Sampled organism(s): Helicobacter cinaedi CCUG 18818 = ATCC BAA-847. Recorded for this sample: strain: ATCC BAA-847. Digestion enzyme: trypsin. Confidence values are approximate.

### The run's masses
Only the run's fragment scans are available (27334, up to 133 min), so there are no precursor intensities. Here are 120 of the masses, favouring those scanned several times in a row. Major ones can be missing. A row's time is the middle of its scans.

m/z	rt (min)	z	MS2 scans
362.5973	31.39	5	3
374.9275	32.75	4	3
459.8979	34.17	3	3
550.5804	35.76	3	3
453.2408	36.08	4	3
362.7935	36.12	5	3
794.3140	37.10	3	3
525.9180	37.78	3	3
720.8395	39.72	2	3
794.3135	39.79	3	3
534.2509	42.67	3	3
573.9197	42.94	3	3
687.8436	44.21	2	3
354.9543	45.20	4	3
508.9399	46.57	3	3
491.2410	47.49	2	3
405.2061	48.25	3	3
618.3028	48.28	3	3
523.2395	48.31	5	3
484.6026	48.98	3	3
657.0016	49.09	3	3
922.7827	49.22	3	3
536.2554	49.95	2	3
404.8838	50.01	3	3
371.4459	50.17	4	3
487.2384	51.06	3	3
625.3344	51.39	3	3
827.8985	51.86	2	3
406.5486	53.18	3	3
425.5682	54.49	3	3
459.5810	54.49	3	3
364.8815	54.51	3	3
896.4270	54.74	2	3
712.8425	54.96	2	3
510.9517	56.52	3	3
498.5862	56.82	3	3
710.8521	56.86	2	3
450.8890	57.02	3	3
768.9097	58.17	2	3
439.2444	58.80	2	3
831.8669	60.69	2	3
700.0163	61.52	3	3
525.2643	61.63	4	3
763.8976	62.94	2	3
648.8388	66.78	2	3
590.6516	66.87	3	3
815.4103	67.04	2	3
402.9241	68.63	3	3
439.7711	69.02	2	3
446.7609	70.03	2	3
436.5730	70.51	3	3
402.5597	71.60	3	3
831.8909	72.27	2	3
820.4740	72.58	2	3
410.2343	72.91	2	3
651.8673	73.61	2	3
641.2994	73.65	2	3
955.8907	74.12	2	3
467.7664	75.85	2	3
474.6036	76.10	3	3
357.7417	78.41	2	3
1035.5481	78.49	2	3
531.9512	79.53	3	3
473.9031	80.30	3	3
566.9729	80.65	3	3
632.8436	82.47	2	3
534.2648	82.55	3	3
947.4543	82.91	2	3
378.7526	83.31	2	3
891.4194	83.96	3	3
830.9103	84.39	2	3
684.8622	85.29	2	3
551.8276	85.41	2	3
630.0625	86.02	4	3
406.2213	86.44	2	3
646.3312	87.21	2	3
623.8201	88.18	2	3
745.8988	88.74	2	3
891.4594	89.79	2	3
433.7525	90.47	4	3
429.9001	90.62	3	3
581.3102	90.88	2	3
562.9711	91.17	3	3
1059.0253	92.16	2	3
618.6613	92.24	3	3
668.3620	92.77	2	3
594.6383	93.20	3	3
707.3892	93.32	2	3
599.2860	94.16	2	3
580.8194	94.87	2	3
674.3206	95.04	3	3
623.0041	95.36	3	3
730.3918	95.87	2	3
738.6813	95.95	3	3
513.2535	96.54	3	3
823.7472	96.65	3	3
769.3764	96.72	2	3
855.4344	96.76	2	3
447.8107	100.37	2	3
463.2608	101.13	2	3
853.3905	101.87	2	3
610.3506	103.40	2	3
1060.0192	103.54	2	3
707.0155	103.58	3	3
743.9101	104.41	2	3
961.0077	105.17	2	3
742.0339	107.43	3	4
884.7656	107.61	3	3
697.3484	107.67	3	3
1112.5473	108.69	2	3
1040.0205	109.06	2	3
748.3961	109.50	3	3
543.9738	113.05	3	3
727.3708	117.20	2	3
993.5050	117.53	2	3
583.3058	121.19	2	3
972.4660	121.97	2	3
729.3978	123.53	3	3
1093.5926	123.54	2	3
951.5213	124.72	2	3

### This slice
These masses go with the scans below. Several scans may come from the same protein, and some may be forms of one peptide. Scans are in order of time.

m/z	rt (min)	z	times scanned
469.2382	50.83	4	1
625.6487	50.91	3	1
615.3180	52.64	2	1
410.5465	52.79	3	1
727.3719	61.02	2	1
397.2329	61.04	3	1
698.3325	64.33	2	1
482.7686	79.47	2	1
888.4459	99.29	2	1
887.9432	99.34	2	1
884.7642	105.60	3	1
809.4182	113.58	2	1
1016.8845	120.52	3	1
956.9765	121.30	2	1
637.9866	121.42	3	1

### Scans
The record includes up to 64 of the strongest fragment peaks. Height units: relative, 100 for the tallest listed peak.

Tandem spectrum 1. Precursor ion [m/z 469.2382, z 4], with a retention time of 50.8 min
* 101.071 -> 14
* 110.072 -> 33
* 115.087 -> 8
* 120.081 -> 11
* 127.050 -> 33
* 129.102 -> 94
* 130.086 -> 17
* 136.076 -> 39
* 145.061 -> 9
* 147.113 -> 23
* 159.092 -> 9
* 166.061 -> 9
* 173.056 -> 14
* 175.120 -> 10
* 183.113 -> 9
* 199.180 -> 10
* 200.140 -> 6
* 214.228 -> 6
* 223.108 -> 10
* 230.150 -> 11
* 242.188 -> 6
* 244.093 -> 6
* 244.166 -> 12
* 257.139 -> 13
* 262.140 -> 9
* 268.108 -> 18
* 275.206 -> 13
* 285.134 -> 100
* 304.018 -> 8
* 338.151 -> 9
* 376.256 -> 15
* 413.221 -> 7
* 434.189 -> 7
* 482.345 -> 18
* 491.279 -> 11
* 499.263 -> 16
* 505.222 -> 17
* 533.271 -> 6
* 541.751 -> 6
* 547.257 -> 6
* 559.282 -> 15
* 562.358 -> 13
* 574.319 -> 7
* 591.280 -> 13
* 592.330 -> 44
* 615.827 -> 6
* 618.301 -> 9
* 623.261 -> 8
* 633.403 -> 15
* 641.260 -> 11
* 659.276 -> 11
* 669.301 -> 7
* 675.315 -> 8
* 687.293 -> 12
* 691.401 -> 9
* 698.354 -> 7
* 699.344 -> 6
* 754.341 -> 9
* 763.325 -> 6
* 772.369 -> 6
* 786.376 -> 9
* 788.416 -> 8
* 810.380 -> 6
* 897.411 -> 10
Peptide call: GDQVALHYDSPVTDTKK, probability 0.90
Protein: AMP-binding enzyme (HCBAA847_1787, A0AAI8MQ43)
Fragment ions:
mz,ion
101.07,immonium Q
110.07,immonium H
129.10,y1-H2O
130.09,y1-NH3
136.08,immonium Y
145.06,a2
147.11,y1
173.06,b2
275.21,y2
376.26,y3
491.28,y4
574.32,y5-H2O
592.33,y5
691.40,y6

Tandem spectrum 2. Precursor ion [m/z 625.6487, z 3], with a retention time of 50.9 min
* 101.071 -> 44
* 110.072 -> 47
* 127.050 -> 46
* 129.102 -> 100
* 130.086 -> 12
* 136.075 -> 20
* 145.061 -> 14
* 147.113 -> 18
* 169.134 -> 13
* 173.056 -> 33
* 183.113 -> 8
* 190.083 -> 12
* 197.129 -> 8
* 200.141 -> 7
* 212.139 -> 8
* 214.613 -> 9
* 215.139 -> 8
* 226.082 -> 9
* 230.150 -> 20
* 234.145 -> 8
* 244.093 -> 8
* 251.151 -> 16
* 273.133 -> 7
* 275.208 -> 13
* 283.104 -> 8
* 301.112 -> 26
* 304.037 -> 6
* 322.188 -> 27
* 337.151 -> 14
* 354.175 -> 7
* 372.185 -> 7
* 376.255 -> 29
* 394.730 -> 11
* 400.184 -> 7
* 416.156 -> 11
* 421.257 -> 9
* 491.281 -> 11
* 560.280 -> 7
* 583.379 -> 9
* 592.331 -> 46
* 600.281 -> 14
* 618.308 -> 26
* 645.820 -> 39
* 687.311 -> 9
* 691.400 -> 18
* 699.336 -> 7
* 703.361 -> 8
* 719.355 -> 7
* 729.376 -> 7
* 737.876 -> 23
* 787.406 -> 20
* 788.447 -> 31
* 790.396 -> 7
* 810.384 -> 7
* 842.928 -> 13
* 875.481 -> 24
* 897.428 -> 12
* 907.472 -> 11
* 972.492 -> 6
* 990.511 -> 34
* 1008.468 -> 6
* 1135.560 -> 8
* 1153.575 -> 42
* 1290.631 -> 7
Peptide call: GDQVALHYDSPVTDTKK selected as M+1, probability 0.99
Protein: AMP-binding enzyme (HCBAA847_1787, A0AAI8MQ43)
Fragment ions:
mz,ion
101.07,immonium Q
110.07,immonium H
129.10,y1-H2O
130.09,y1-NH3
136.08,immonium Y
145.06,a2
147.11,y1
169.13,internal-PV-CO
173.06,b2
197.13,internal-PV
212.14,internal-TK-H2O
230.15,internal-TK
244.09,internal-DQ
251.15,internal-LH
275.21,y2
283.10,b3-H2O
301.11,b3
322.19,internal-ALH
372.19,a4
376.26,y3
394.73,y7(2+)
400.18,b4
416.16,internal-HYD
421.26,internal-VALH
491.28,y4
592.33,y5
645.82,y11(2+)
691.40,y6
737.88,y13(2+)
787.41,y14(2+)
788.45,y7
842.93,y15-NH3(2+)
875.48,y8
972.49,y9-H2O
990.51,y9
1135.56,y10-H2O
1153.58,y10
1290.63,y11

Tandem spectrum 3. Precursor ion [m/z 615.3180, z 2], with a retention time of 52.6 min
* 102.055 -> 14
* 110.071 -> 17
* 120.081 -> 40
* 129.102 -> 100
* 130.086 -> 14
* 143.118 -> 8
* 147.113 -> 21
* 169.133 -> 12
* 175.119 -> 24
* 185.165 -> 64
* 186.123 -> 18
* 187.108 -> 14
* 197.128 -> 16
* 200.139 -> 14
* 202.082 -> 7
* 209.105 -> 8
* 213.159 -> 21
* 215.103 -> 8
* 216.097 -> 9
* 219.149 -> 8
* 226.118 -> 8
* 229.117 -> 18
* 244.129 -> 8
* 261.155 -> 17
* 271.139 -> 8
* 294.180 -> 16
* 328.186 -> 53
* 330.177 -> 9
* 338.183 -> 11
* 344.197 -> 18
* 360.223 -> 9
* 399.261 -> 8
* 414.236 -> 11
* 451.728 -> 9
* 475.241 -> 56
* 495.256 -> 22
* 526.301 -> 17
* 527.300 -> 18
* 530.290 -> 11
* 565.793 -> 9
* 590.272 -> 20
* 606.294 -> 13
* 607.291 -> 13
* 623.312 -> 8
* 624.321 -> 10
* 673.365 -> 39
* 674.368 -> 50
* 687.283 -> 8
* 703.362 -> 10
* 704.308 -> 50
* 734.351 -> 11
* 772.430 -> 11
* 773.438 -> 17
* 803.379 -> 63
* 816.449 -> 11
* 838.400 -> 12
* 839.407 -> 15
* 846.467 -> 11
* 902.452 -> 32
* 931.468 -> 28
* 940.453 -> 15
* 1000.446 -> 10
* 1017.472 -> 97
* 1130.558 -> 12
Peptide call: VLDVVNDHYR, probability 0.99
Protein: AMP-binding enzyme (HCBAA847_1787, A0AAI8MQ43)
Fragment ions:
mz,ion
110.07,immonium H
175.12,y1
185.17,a2
187.11,internal-DV-CO
213.16,b2
215.10,internal-DV
229.12,internal-LD
328.19,b3
338.18,y2
451.73,y7(2+)
475.24,y3
590.27,y4
687.28,y5-NH3
704.31,y5
803.38,y6
902.45,y7
1000.45,y8-NH3
1017.47,y8
1130.56,y9
Likely co-fragmented peptide: VAKDILDDVNK [z=2] - y1 147.11, y2 261.16, y3 360.22, b4 414.24, y6 703.36, y7 816.45, y8 931.47

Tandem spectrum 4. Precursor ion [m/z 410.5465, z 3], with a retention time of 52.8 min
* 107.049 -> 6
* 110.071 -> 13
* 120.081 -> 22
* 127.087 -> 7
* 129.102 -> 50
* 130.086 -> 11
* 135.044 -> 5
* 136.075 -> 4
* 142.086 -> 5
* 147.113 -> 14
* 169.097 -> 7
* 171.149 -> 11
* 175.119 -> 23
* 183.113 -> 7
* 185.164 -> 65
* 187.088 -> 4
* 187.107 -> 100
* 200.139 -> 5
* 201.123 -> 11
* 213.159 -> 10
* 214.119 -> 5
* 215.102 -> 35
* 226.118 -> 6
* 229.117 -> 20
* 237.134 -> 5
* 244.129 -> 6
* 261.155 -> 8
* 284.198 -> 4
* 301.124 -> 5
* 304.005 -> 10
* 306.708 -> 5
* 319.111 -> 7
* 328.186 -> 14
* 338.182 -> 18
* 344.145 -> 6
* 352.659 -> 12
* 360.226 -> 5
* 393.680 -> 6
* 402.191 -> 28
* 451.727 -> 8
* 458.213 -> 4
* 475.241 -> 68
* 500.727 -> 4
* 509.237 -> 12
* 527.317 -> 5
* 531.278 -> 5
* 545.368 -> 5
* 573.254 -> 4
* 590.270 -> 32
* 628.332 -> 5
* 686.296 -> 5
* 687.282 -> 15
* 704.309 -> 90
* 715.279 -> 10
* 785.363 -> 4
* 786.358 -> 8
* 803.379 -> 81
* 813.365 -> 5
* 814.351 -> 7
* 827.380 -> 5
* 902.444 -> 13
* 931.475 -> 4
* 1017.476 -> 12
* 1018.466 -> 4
Same neutral mass as scan 3, in a different charge state and at about the same time. Recurring here: that scan's y2, y3, y4, y5, y6, y7, y7(2+) and y8.
Peptide call: VLDVVNDHYR, probability 0.99
Protein: AMP-binding enzyme (HCBAA847_1787, A0AAI8MQ43)
Fragment ions:
mz,ion
110.07,immonium H
136.08,immonium Y
175.12,y1
185.16,a2
187.11,internal-DV-CO
201.12,internal-LD-CO
213.16,b2
214.12,internal-VN
215.10,internal-DV
229.12,internal-LD
328.19,b3
338.18,y2
344.15,y5-NH3(2+)
352.66,y5(2+)
393.68,y6-NH3(2+)
402.19,y6(2+)
451.73,y7(2+)
458.21,y3-NH3
475.24,y3
500.73,y8-NH3(2+)
509.24,y8(2+)
590.27,y4
686.30,y5-H2O
687.28,y5-NH3
704.31,y5
785.36,y6-H2O
786.36,y6-NH3
803.38,y6
902.44,y7
1017.48,y8

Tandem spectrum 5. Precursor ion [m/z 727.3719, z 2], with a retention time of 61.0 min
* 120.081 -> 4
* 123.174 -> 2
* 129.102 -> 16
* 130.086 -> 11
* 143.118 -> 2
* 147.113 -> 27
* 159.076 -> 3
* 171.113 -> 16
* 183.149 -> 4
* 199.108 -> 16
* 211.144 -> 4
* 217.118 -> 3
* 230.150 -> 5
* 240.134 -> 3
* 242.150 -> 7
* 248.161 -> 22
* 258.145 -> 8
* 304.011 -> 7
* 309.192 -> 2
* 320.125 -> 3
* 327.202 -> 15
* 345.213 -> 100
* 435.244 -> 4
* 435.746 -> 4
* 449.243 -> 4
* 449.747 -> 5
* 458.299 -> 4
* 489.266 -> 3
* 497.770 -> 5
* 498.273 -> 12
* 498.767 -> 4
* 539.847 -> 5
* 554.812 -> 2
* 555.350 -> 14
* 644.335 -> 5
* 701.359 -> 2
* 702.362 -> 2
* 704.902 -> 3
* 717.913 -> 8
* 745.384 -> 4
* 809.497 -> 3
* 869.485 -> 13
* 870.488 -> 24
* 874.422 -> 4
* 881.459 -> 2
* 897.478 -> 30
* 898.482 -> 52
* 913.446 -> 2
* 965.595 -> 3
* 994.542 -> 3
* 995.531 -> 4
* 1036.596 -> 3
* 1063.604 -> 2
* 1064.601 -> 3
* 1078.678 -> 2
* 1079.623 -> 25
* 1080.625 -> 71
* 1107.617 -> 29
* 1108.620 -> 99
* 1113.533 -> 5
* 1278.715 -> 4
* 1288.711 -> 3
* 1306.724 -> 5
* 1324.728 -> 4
Peptide call: VAAVAESMKEFSGK, probability 0.90
Protein: Dihydroxy-acid dehydratase (ilvD, A0AAI8QGD6)
Fragment ions:
mz,ion
120.08,immonium F
129.10,y1-H2O
130.09,y1-NH3
143.12,a2
147.11,y1
171.11,b2
242.15,b3
913.45,y8
1113.53,y10
Likely co-fragmented peptide: TGSEIRGPVPLPTK [z=2] - b2 159.08, y2 248.16, y3 345.21, y4 458.30, y5 555.35, b6 644.34, b7 701.36, b9 897.48, b11 1107.62

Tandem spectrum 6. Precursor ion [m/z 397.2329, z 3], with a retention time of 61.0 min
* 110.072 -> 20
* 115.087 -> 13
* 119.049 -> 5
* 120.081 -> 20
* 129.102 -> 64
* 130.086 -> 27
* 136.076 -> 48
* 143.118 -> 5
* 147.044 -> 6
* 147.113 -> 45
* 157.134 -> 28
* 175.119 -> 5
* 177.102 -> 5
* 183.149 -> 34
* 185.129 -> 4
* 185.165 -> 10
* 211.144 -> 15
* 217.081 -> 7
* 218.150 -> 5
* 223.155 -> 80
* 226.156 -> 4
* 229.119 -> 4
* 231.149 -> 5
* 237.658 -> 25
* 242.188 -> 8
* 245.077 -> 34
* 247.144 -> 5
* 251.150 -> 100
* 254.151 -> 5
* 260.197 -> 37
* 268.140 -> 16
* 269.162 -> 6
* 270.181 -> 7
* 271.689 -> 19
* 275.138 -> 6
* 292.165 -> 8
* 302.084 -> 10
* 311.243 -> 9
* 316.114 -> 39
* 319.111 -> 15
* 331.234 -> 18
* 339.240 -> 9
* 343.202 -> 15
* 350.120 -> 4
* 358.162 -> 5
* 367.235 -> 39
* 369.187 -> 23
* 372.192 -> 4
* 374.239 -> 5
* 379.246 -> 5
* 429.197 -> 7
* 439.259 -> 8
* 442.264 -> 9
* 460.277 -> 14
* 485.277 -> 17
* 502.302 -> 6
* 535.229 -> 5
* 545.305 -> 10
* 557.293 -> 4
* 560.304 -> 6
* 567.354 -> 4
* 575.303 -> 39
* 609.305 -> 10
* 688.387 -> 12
Peptide call: YKPILDEAIK, probability 0.99
Protein: AMP-binding enzyme (HCBAA847_1787, A0AAI8MQ43)
Fragment ions:
mz,ion
129.10,y1-H2O
130.09,y1-NH3
136.08,immonium Y
147.11,y1
242.19,y2-H2O
260.20,y2
275.14,b2-NH3
292.17,b2
316.11,internal-DEA
331.23,y3
339.24,internal-KPI
358.16,internal-LDE
372.19,b3-NH3
429.20,internal-LDEA
442.26,y4-H2O
460.28,y4
485.28,b4-NH3
502.30,b4
557.29,y5-H2O
575.30,y5
688.39,y6

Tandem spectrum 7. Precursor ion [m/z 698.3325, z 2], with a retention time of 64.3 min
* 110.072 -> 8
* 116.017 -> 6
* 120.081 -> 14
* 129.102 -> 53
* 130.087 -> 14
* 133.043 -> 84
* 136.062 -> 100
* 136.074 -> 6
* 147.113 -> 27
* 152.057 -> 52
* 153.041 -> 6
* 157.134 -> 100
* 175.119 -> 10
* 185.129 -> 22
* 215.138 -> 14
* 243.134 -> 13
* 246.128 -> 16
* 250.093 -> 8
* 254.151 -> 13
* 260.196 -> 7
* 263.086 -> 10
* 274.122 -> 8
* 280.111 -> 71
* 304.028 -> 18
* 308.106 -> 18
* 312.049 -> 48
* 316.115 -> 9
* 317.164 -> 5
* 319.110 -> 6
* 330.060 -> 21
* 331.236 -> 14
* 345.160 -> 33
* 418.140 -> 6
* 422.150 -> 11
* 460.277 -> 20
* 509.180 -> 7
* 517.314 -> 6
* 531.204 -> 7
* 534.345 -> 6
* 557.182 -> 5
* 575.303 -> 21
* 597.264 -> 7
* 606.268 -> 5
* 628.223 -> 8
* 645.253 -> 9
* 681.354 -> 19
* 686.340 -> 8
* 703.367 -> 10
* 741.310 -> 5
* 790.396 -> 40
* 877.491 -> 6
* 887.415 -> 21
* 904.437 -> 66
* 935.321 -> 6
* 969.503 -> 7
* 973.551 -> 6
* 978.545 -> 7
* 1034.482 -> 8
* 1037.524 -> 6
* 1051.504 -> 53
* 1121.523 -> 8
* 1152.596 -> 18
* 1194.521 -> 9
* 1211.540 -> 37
Peptide call: AIC(+57.02)FNSQDEAIK, probability 0.99
Protein: Dihydroxy-acid dehydratase (ilvD, A0AAI8QGD6)
Fragment ions:
mz,ion
120.08,immonium F
129.10,y1-H2O
130.09,y1-NH3
133.04,immonium C(cam)
147.11,y1
157.13,a2
185.13,b2
246.13,internal-IC(+57.02)-CO
260.20,y2
274.12,internal-IC(+57.02)
280.11,internal-C(+57.02)F-CO
308.11,internal-C(+57.02)F
316.12,internal-DEA
317.16,a3
331.24,y3
345.16,b3
422.15,internal-C(+57.02)FN
460.28,y4
509.18,internal-C(+57.02)FNS
575.30,y5
597.26,y10-H2O(2+)
606.27,b5
686.34,y6-NH3
703.37,y6
790.40,y7
887.42,y8-NH3
904.44,y8
1034.48,y9-NH3
1051.50,y9
1194.52,y10-NH3
1211.54,y10

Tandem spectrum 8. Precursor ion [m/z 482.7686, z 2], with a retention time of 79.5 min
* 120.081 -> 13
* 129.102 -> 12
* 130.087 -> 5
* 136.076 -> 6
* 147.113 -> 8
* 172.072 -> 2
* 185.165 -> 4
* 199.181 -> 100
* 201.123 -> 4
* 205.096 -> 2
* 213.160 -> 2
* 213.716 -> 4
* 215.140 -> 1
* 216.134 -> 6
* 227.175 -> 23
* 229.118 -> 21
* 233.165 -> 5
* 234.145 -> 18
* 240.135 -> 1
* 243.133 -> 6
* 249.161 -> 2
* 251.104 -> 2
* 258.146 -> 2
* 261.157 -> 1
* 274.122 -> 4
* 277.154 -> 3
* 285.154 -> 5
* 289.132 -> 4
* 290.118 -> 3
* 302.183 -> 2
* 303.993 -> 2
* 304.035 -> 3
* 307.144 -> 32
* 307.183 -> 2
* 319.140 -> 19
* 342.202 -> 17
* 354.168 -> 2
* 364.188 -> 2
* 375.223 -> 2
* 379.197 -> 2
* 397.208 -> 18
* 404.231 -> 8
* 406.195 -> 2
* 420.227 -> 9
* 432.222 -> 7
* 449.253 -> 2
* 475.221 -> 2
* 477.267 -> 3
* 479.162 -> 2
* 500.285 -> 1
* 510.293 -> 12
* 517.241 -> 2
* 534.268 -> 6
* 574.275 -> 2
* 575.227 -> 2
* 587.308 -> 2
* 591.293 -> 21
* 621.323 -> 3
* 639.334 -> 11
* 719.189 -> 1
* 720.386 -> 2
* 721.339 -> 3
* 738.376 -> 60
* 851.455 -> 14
Peptide call: ILFGNLC(+57.02)K, probability 0.99
Protein: Dihydroxy-acid dehydratase (ilvD, A0AAI8QGD6)
Fragment ions:
mz,ion
120.08,immonium F
129.10,y1-H2O
130.09,y1-NH3
147.11,y1
172.07,internal-GN
199.18,a2
205.10,internal-FG
227.18,b2
274.12,internal-LC(+57.02)
285.15,internal-GNL
289.13,y2-H2O
290.12,y2-NH3
307.14,y2
319.14,internal-FGN
420.23,y3
432.22,internal-LFGN
517.24,y4-NH3
534.27,y4
591.29,y5
721.34,y6-NH3
851.46,y7

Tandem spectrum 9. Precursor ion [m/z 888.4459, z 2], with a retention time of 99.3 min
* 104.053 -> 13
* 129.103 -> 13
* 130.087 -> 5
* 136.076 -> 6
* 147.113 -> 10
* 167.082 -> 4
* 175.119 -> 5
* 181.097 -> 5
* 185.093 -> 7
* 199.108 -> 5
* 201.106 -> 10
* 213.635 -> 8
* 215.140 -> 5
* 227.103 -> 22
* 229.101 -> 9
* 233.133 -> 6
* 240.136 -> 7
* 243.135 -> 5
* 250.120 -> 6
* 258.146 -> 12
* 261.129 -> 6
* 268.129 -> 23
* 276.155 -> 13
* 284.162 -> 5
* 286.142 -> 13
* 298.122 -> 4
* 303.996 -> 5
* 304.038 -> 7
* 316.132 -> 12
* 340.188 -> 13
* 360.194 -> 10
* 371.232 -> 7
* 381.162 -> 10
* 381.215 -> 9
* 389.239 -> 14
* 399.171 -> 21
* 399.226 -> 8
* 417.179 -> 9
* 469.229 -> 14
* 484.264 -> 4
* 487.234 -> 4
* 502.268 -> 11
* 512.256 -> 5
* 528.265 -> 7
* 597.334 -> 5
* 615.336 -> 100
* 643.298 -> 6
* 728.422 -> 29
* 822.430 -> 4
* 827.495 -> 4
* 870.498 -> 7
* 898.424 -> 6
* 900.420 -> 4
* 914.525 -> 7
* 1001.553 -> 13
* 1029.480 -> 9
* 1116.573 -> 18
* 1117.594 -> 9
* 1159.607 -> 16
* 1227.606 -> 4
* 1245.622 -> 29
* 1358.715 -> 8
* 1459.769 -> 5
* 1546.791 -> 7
Peptide call: MPSTIEDSSVLPEIEK selected as M+1, probability 0.99
Protein: AMP-binding enzyme (HCBAA847_1787, A0AAI8MQ43)
Fragment ions:
mz,ion
104.05,immonium M
129.10,y1-H2O
130.09,y1-NH3
147.11,y1
167.08,internal-PS-H2O
185.09,internal-PS
199.11,internal-PE-CO
201.11,a2
215.14,internal-TI
227.10,internal-PE
229.10,b2
243.14,internal-IE
258.15,y2-H2O
268.13,internal-PST-H2O
276.16,y2
286.14,internal-PST
298.12,b3-H2O
316.13,b3
340.19,internal-LPE
371.23,y3-H2O
389.24,y3
399.17,b4-H2O
399.23,internal-PSTI
417.18,b4
469.23,internal-PEIE
512.26,b5-H2O
528.27,internal-PSTIE
597.33,y5-H2O
615.34,y5
643.30,internal-PSTIED
728.42,y6
822.43,y15(2+)
827.50,y7
914.53,y8
1001.55,y9
1116.57,y10
1227.61,y11-H2O
1245.62,y11
1358.72,y12
1459.77,y13
1546.79,y14

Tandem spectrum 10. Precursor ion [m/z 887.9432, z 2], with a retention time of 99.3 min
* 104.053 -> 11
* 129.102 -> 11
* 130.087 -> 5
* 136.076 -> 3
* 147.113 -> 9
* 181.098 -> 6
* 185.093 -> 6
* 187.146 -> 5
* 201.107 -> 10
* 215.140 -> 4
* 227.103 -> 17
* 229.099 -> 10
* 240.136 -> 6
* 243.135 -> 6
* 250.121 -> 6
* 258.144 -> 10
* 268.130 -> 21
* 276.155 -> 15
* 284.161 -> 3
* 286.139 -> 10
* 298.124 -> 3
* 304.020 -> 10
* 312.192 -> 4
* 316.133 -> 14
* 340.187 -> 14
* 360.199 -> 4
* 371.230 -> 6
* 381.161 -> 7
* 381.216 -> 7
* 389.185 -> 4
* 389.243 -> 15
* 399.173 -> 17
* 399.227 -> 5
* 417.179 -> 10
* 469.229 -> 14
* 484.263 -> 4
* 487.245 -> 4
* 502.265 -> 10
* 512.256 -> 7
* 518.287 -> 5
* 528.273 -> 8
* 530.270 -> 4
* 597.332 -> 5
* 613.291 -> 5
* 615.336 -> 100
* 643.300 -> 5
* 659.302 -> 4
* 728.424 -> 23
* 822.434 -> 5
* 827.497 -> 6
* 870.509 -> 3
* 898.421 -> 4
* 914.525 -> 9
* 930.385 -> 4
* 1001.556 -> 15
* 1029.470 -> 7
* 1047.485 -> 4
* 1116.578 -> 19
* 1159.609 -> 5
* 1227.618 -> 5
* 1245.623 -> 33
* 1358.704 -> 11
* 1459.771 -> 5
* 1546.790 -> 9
Peptide call: MPSTIEDSSVLPEIEK, probability 0.99
Protein: AMP-binding enzyme (HCBAA847_1787, A0AAI8MQ43)
Fragment ions:
mz,ion
104.05,immonium M
129.10,y1-H2O
130.09,y1-NH3
147.11,y1
185.09,internal-PS
187.15,internal-TI-CO
201.11,a2
215.14,internal-TI
227.10,internal-PE
229.10,b2
243.14,internal-IE
258.14,y2-H2O
268.13,internal-PST-H2O
276.16,y2
286.14,internal-PST
298.12,b3-H2O
316.13,b3
340.19,internal-LPE
371.23,y3-H2O
389.19,a4
389.24,y3
399.17,b4-H2O
399.23,internal-PSTI
417.18,b4
469.23,internal-PEIE
512.26,b5-H2O
518.29,y4
530.27,b5
597.33,y5-H2O
615.34,y5
643.30,internal-PSTIED
659.30,b6
728.42,y6
822.43,y15(2+)
827.50,y7
914.53,y8
930.39,b9-H2O
1001.56,y9
1029.47,b10-H2O
1047.49,b10
1116.58,y10
1227.62,y11-H2O
1245.62,y11
1358.70,y12
1459.77,y13
1546.79,y14

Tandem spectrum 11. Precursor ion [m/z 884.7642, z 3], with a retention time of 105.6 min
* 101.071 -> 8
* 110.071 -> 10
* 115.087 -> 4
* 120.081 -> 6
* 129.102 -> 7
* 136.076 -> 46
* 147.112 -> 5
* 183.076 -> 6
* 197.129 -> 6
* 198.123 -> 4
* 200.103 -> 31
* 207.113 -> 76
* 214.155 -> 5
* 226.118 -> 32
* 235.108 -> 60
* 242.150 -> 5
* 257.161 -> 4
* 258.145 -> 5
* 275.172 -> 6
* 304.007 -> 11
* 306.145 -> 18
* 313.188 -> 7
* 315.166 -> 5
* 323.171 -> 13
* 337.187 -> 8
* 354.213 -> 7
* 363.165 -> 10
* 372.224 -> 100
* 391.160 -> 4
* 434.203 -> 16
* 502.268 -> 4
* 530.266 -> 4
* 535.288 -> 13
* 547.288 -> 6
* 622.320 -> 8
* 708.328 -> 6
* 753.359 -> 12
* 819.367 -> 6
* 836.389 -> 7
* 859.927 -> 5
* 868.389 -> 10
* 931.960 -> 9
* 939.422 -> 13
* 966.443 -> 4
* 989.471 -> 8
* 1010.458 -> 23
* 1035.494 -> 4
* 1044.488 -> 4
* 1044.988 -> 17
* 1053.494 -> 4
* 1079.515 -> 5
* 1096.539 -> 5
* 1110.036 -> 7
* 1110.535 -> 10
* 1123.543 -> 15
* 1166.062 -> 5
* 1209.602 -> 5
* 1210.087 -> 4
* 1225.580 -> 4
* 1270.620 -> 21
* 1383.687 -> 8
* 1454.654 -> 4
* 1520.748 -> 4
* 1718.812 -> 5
Peptide call: no reliable match

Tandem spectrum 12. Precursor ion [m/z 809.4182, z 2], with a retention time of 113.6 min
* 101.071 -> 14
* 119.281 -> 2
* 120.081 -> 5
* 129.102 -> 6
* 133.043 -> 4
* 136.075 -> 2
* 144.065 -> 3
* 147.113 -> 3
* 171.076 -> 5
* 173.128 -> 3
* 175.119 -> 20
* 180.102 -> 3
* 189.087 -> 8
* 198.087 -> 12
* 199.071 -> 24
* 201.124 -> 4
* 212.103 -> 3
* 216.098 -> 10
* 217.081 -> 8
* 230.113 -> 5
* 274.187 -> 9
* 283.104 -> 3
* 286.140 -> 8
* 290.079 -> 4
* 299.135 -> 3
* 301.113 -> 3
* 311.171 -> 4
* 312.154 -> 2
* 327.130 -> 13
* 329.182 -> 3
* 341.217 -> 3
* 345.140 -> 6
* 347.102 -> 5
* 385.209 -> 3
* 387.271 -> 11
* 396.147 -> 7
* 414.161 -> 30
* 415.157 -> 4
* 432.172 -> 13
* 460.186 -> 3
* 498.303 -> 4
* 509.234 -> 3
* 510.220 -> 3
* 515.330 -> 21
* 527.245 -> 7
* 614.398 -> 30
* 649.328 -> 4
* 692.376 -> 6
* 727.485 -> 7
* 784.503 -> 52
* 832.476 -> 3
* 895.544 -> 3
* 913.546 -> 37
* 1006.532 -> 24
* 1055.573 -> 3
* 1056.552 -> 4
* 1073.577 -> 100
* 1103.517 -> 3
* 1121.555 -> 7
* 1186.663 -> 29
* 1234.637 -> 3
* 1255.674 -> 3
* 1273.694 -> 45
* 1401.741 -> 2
Peptide call: DTQSLC(+57.02)EGIVQLVR, probability 0.99
Protein: AMP-binding enzyme (HCBAA847_1787, A0AAI8MQ43)
Fragment ions:
mz,ion
101.07,immonium Q
133.04,immonium C(cam)
173.13,internal-SL-CO
175.12,y1
189.09,a2
198.09,internal-QS-H2O
199.07,b2-H2O
201.12,internal-SL
212.10,internal-TQ-H2O
216.10,internal-QS
217.08,b2
230.11,internal-TQ
274.19,y2
290.08,internal-C(+57.02)E
311.17,internal-QSL-H2O
327.13,b3-H2O
329.18,internal-QSL
341.22,internal-IVQ
345.14,b3
347.10,internal-C(+57.02)EG
387.27,y3
414.16,b4-H2O
432.17,b4
460.19,internal-LC(+57.02)EG
498.30,y4-NH3
515.33,y4
527.25,b5-H2O
614.40,y5
692.38,y12-H2O(2+)
727.49,y6
784.50,y7
895.54,y8-H2O
913.55,y8
1055.57,y9-H2O
1056.55,y9-NH3
1073.58,y9
1186.66,y10
1255.67,y11-H2O
1273.69,y11
1401.74,y12

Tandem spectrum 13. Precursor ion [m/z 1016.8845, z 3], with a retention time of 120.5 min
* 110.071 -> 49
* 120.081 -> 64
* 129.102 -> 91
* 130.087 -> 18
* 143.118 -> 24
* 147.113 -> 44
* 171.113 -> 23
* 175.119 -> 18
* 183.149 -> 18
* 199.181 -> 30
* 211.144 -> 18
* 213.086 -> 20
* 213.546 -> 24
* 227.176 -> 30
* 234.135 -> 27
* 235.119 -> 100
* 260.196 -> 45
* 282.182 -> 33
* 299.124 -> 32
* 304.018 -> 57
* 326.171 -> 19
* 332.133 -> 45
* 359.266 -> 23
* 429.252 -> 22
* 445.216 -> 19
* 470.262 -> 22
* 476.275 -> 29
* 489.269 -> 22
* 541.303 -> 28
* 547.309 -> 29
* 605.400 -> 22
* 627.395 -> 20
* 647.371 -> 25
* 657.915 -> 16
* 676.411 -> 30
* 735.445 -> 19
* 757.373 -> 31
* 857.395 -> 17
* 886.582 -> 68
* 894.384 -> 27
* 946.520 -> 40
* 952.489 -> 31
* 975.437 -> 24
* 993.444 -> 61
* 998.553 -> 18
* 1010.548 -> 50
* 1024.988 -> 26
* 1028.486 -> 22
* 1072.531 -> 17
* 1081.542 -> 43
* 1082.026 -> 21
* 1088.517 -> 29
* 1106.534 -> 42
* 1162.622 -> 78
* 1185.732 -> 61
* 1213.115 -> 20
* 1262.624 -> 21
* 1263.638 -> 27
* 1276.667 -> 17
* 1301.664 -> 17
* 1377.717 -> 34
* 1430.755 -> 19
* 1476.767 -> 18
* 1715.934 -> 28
Peptide call: HPDIAEC(+57.02)AVIGVNDELKGEIPLAFVVLK selected as M+2, probability 0.70; else HPDIAEC(+57.02)AVIGVN(+0.98)DELKGEIPLAFVVLK selected as M+1, probability 0.20
Either deamidation, or the instrument picked a heavier isotope.
Protein: AMP-binding enzyme (HCBAA847_1787, A0AAI8MQ43)
Fragment ions (top candidate):
mz,ion
110.07,immonium H
120.08,immonium F
129.10,y1-H2O
130.09,y1-NH3
143.12,internal-AV-CO
147.11,y1
171.11,internal-AV
183.15,internal-IP-CO
211.14,internal-IP
213.09,internal-PD
235.12,b2
260.20,y2
282.18,internal-PLA
326.17,internal-PDI
332.13,b3-H2O
359.27,y3
429.25,internal-PLAF
445.22,b4-H2O
605.40,y5
886.58,y8
894.38,b8
975.44,b9-H2O
993.44,b9
1010.55,prec-NH3(3+)
1072.53,b20-NH3(2+)
1088.52,b10-H2O
1106.53,b10
1185.73,y11
1213.12,b23-NH3(2+)
1262.62,b12
1263.64,b12 13C

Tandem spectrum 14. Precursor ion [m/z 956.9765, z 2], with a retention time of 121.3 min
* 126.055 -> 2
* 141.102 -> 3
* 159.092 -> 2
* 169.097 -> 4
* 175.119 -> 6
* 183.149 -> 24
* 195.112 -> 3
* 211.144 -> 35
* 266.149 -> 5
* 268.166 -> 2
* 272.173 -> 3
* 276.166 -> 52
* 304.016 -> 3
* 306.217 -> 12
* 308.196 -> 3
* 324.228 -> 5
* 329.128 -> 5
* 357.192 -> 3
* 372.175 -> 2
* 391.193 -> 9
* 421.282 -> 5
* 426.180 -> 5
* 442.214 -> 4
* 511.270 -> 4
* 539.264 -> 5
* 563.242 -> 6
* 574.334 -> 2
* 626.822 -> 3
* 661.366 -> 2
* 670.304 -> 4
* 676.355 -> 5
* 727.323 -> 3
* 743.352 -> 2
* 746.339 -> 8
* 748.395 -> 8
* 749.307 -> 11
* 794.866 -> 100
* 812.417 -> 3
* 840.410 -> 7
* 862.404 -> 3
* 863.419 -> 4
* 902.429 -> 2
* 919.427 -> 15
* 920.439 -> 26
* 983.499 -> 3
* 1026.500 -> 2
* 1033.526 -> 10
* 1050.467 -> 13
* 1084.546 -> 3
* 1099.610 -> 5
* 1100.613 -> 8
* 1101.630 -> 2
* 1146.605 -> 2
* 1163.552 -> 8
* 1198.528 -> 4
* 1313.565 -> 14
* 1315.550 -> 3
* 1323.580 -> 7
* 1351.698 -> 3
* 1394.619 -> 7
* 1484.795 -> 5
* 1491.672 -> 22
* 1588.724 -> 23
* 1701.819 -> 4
Peptide call: LPLPPAC(+57.02)LMGIWGDDTR selected as M+1, probability 0.99
Protein: AMP-binding enzyme (HCBAA847_1787, A0AAI8MQ43)
Fragment ions:
mz,ion
141.10,internal-PA-CO
159.09,immonium W
169.10,internal-PA
175.12,y1
183.15,a2
195.11,internal-PP
211.14,b2
266.15,internal-PPA
276.17,y2
306.22,b3-H2O
308.20,internal-PLP
324.23,b3
329.13,internal-PAC(+57.02)
357.19,internal-GIW
391.19,y3
421.28,b4
426.18,internal-PPAC(+57.02)
442.21,internal-PAC(+57.02)L
539.26,internal-PPAC(+57.02)L
563.24,y5
670.30,internal-PPAC(+57.02)LM
746.34,y13(2+)
794.87,y14(2+)
862.40,y7
919.43,y8
1050.47,y9
1163.55,y10
1323.58,y11
1394.62,y12
1491.67,y13
1588.72,y14
1701.82,y15

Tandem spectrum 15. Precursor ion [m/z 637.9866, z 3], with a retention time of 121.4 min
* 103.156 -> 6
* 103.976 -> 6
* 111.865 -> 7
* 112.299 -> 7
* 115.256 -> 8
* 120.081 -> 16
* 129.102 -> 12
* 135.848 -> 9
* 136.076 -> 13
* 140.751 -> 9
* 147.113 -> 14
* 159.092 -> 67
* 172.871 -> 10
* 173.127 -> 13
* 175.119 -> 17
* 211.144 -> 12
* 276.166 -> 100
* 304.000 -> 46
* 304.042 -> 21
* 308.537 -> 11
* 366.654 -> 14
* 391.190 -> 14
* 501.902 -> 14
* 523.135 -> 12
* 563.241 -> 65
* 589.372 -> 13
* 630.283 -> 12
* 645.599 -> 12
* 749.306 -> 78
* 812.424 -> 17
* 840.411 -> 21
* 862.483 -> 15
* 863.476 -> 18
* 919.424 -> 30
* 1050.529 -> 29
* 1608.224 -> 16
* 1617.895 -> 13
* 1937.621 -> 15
Peptide call: LPLPPAC(+57.02)LMGIWGDDTR, probability 0.99
Protein: AMP-binding enzyme (HCBAA847_1787, A0AAI8MQ43)
Fragment ions:
mz,ion
159.09,immonium W
175.12,y1
211.14,b2
276.17,y2
366.65,y6-NH3(2+)
391.19,y3
563.24,y5
589.37,b6
862.48,b8
919.42,y8

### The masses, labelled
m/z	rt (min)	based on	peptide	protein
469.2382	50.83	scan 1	GDQVALHYDSPVTDTKK	AMP-binding enzyme (A0AAI8MQ43)
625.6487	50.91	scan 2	GDQVALHYDSPVTDTKK selected as M+1	AMP-binding enzyme (A0AAI8MQ43)
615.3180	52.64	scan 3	VLDVVNDHYR	AMP-binding enzyme (A0AAI8MQ43)
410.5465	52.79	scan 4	VLDVVNDHYR	AMP-binding enzyme (A0AAI8MQ43)
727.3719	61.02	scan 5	VAAVAESMKEFSGK	ilvD
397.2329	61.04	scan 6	YKPILDEAIK	AMP-binding enzyme (A0AAI8MQ43)
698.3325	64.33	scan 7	AIC(+57.02)FNSQDEAIK	ilvD
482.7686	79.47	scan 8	ILFGNLC(+57.02)K	ilvD
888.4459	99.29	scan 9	MPSTIEDSSVLPEIEK selected as M+1	AMP-binding enzyme (A0AAI8MQ43)
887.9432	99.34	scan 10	MPSTIEDSSVLPEIEK	AMP-binding enzyme (A0AAI8MQ43)
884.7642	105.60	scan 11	unknown	-
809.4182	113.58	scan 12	DTQSLC(+57.02)EGIVQLVR	AMP-binding enzyme (A0AAI8MQ43)
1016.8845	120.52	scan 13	HPDIAEC(+57.02)AVIGVNDELKGEIPLAFVVLK selected as M+2 (uncertain)	AMP-binding enzyme (A0AAI8MQ43)
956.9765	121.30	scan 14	LPLPPAC(+57.02)LMGIWGDDTR selected as M+1	AMP-binding enzyme (A0AAI8MQ43)
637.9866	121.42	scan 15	LPLPPAC(+57.02)LMGIWGDDTR	AMP-binding enzyme (A0AAI8MQ43)

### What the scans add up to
- Scans 1, 2, 3, 4, 6, 9, 10, 12, 13, 14 and 15: 7 peptides of AMP-binding enzyme (HCBAA847_1787, A0AAI8MQ43). These scans cover residues 35-44, 67-83, 175-184, 445-461, 517-544, 550-563 and 605-620 of its 637 residues.
- Scans 5, 7 and 8: 3 peptides of Dihydroxy-acid dehydratase (ilvD, A0AAI8QGD6). These scans cover residues 503-510 and 517-542 of its 683 residues.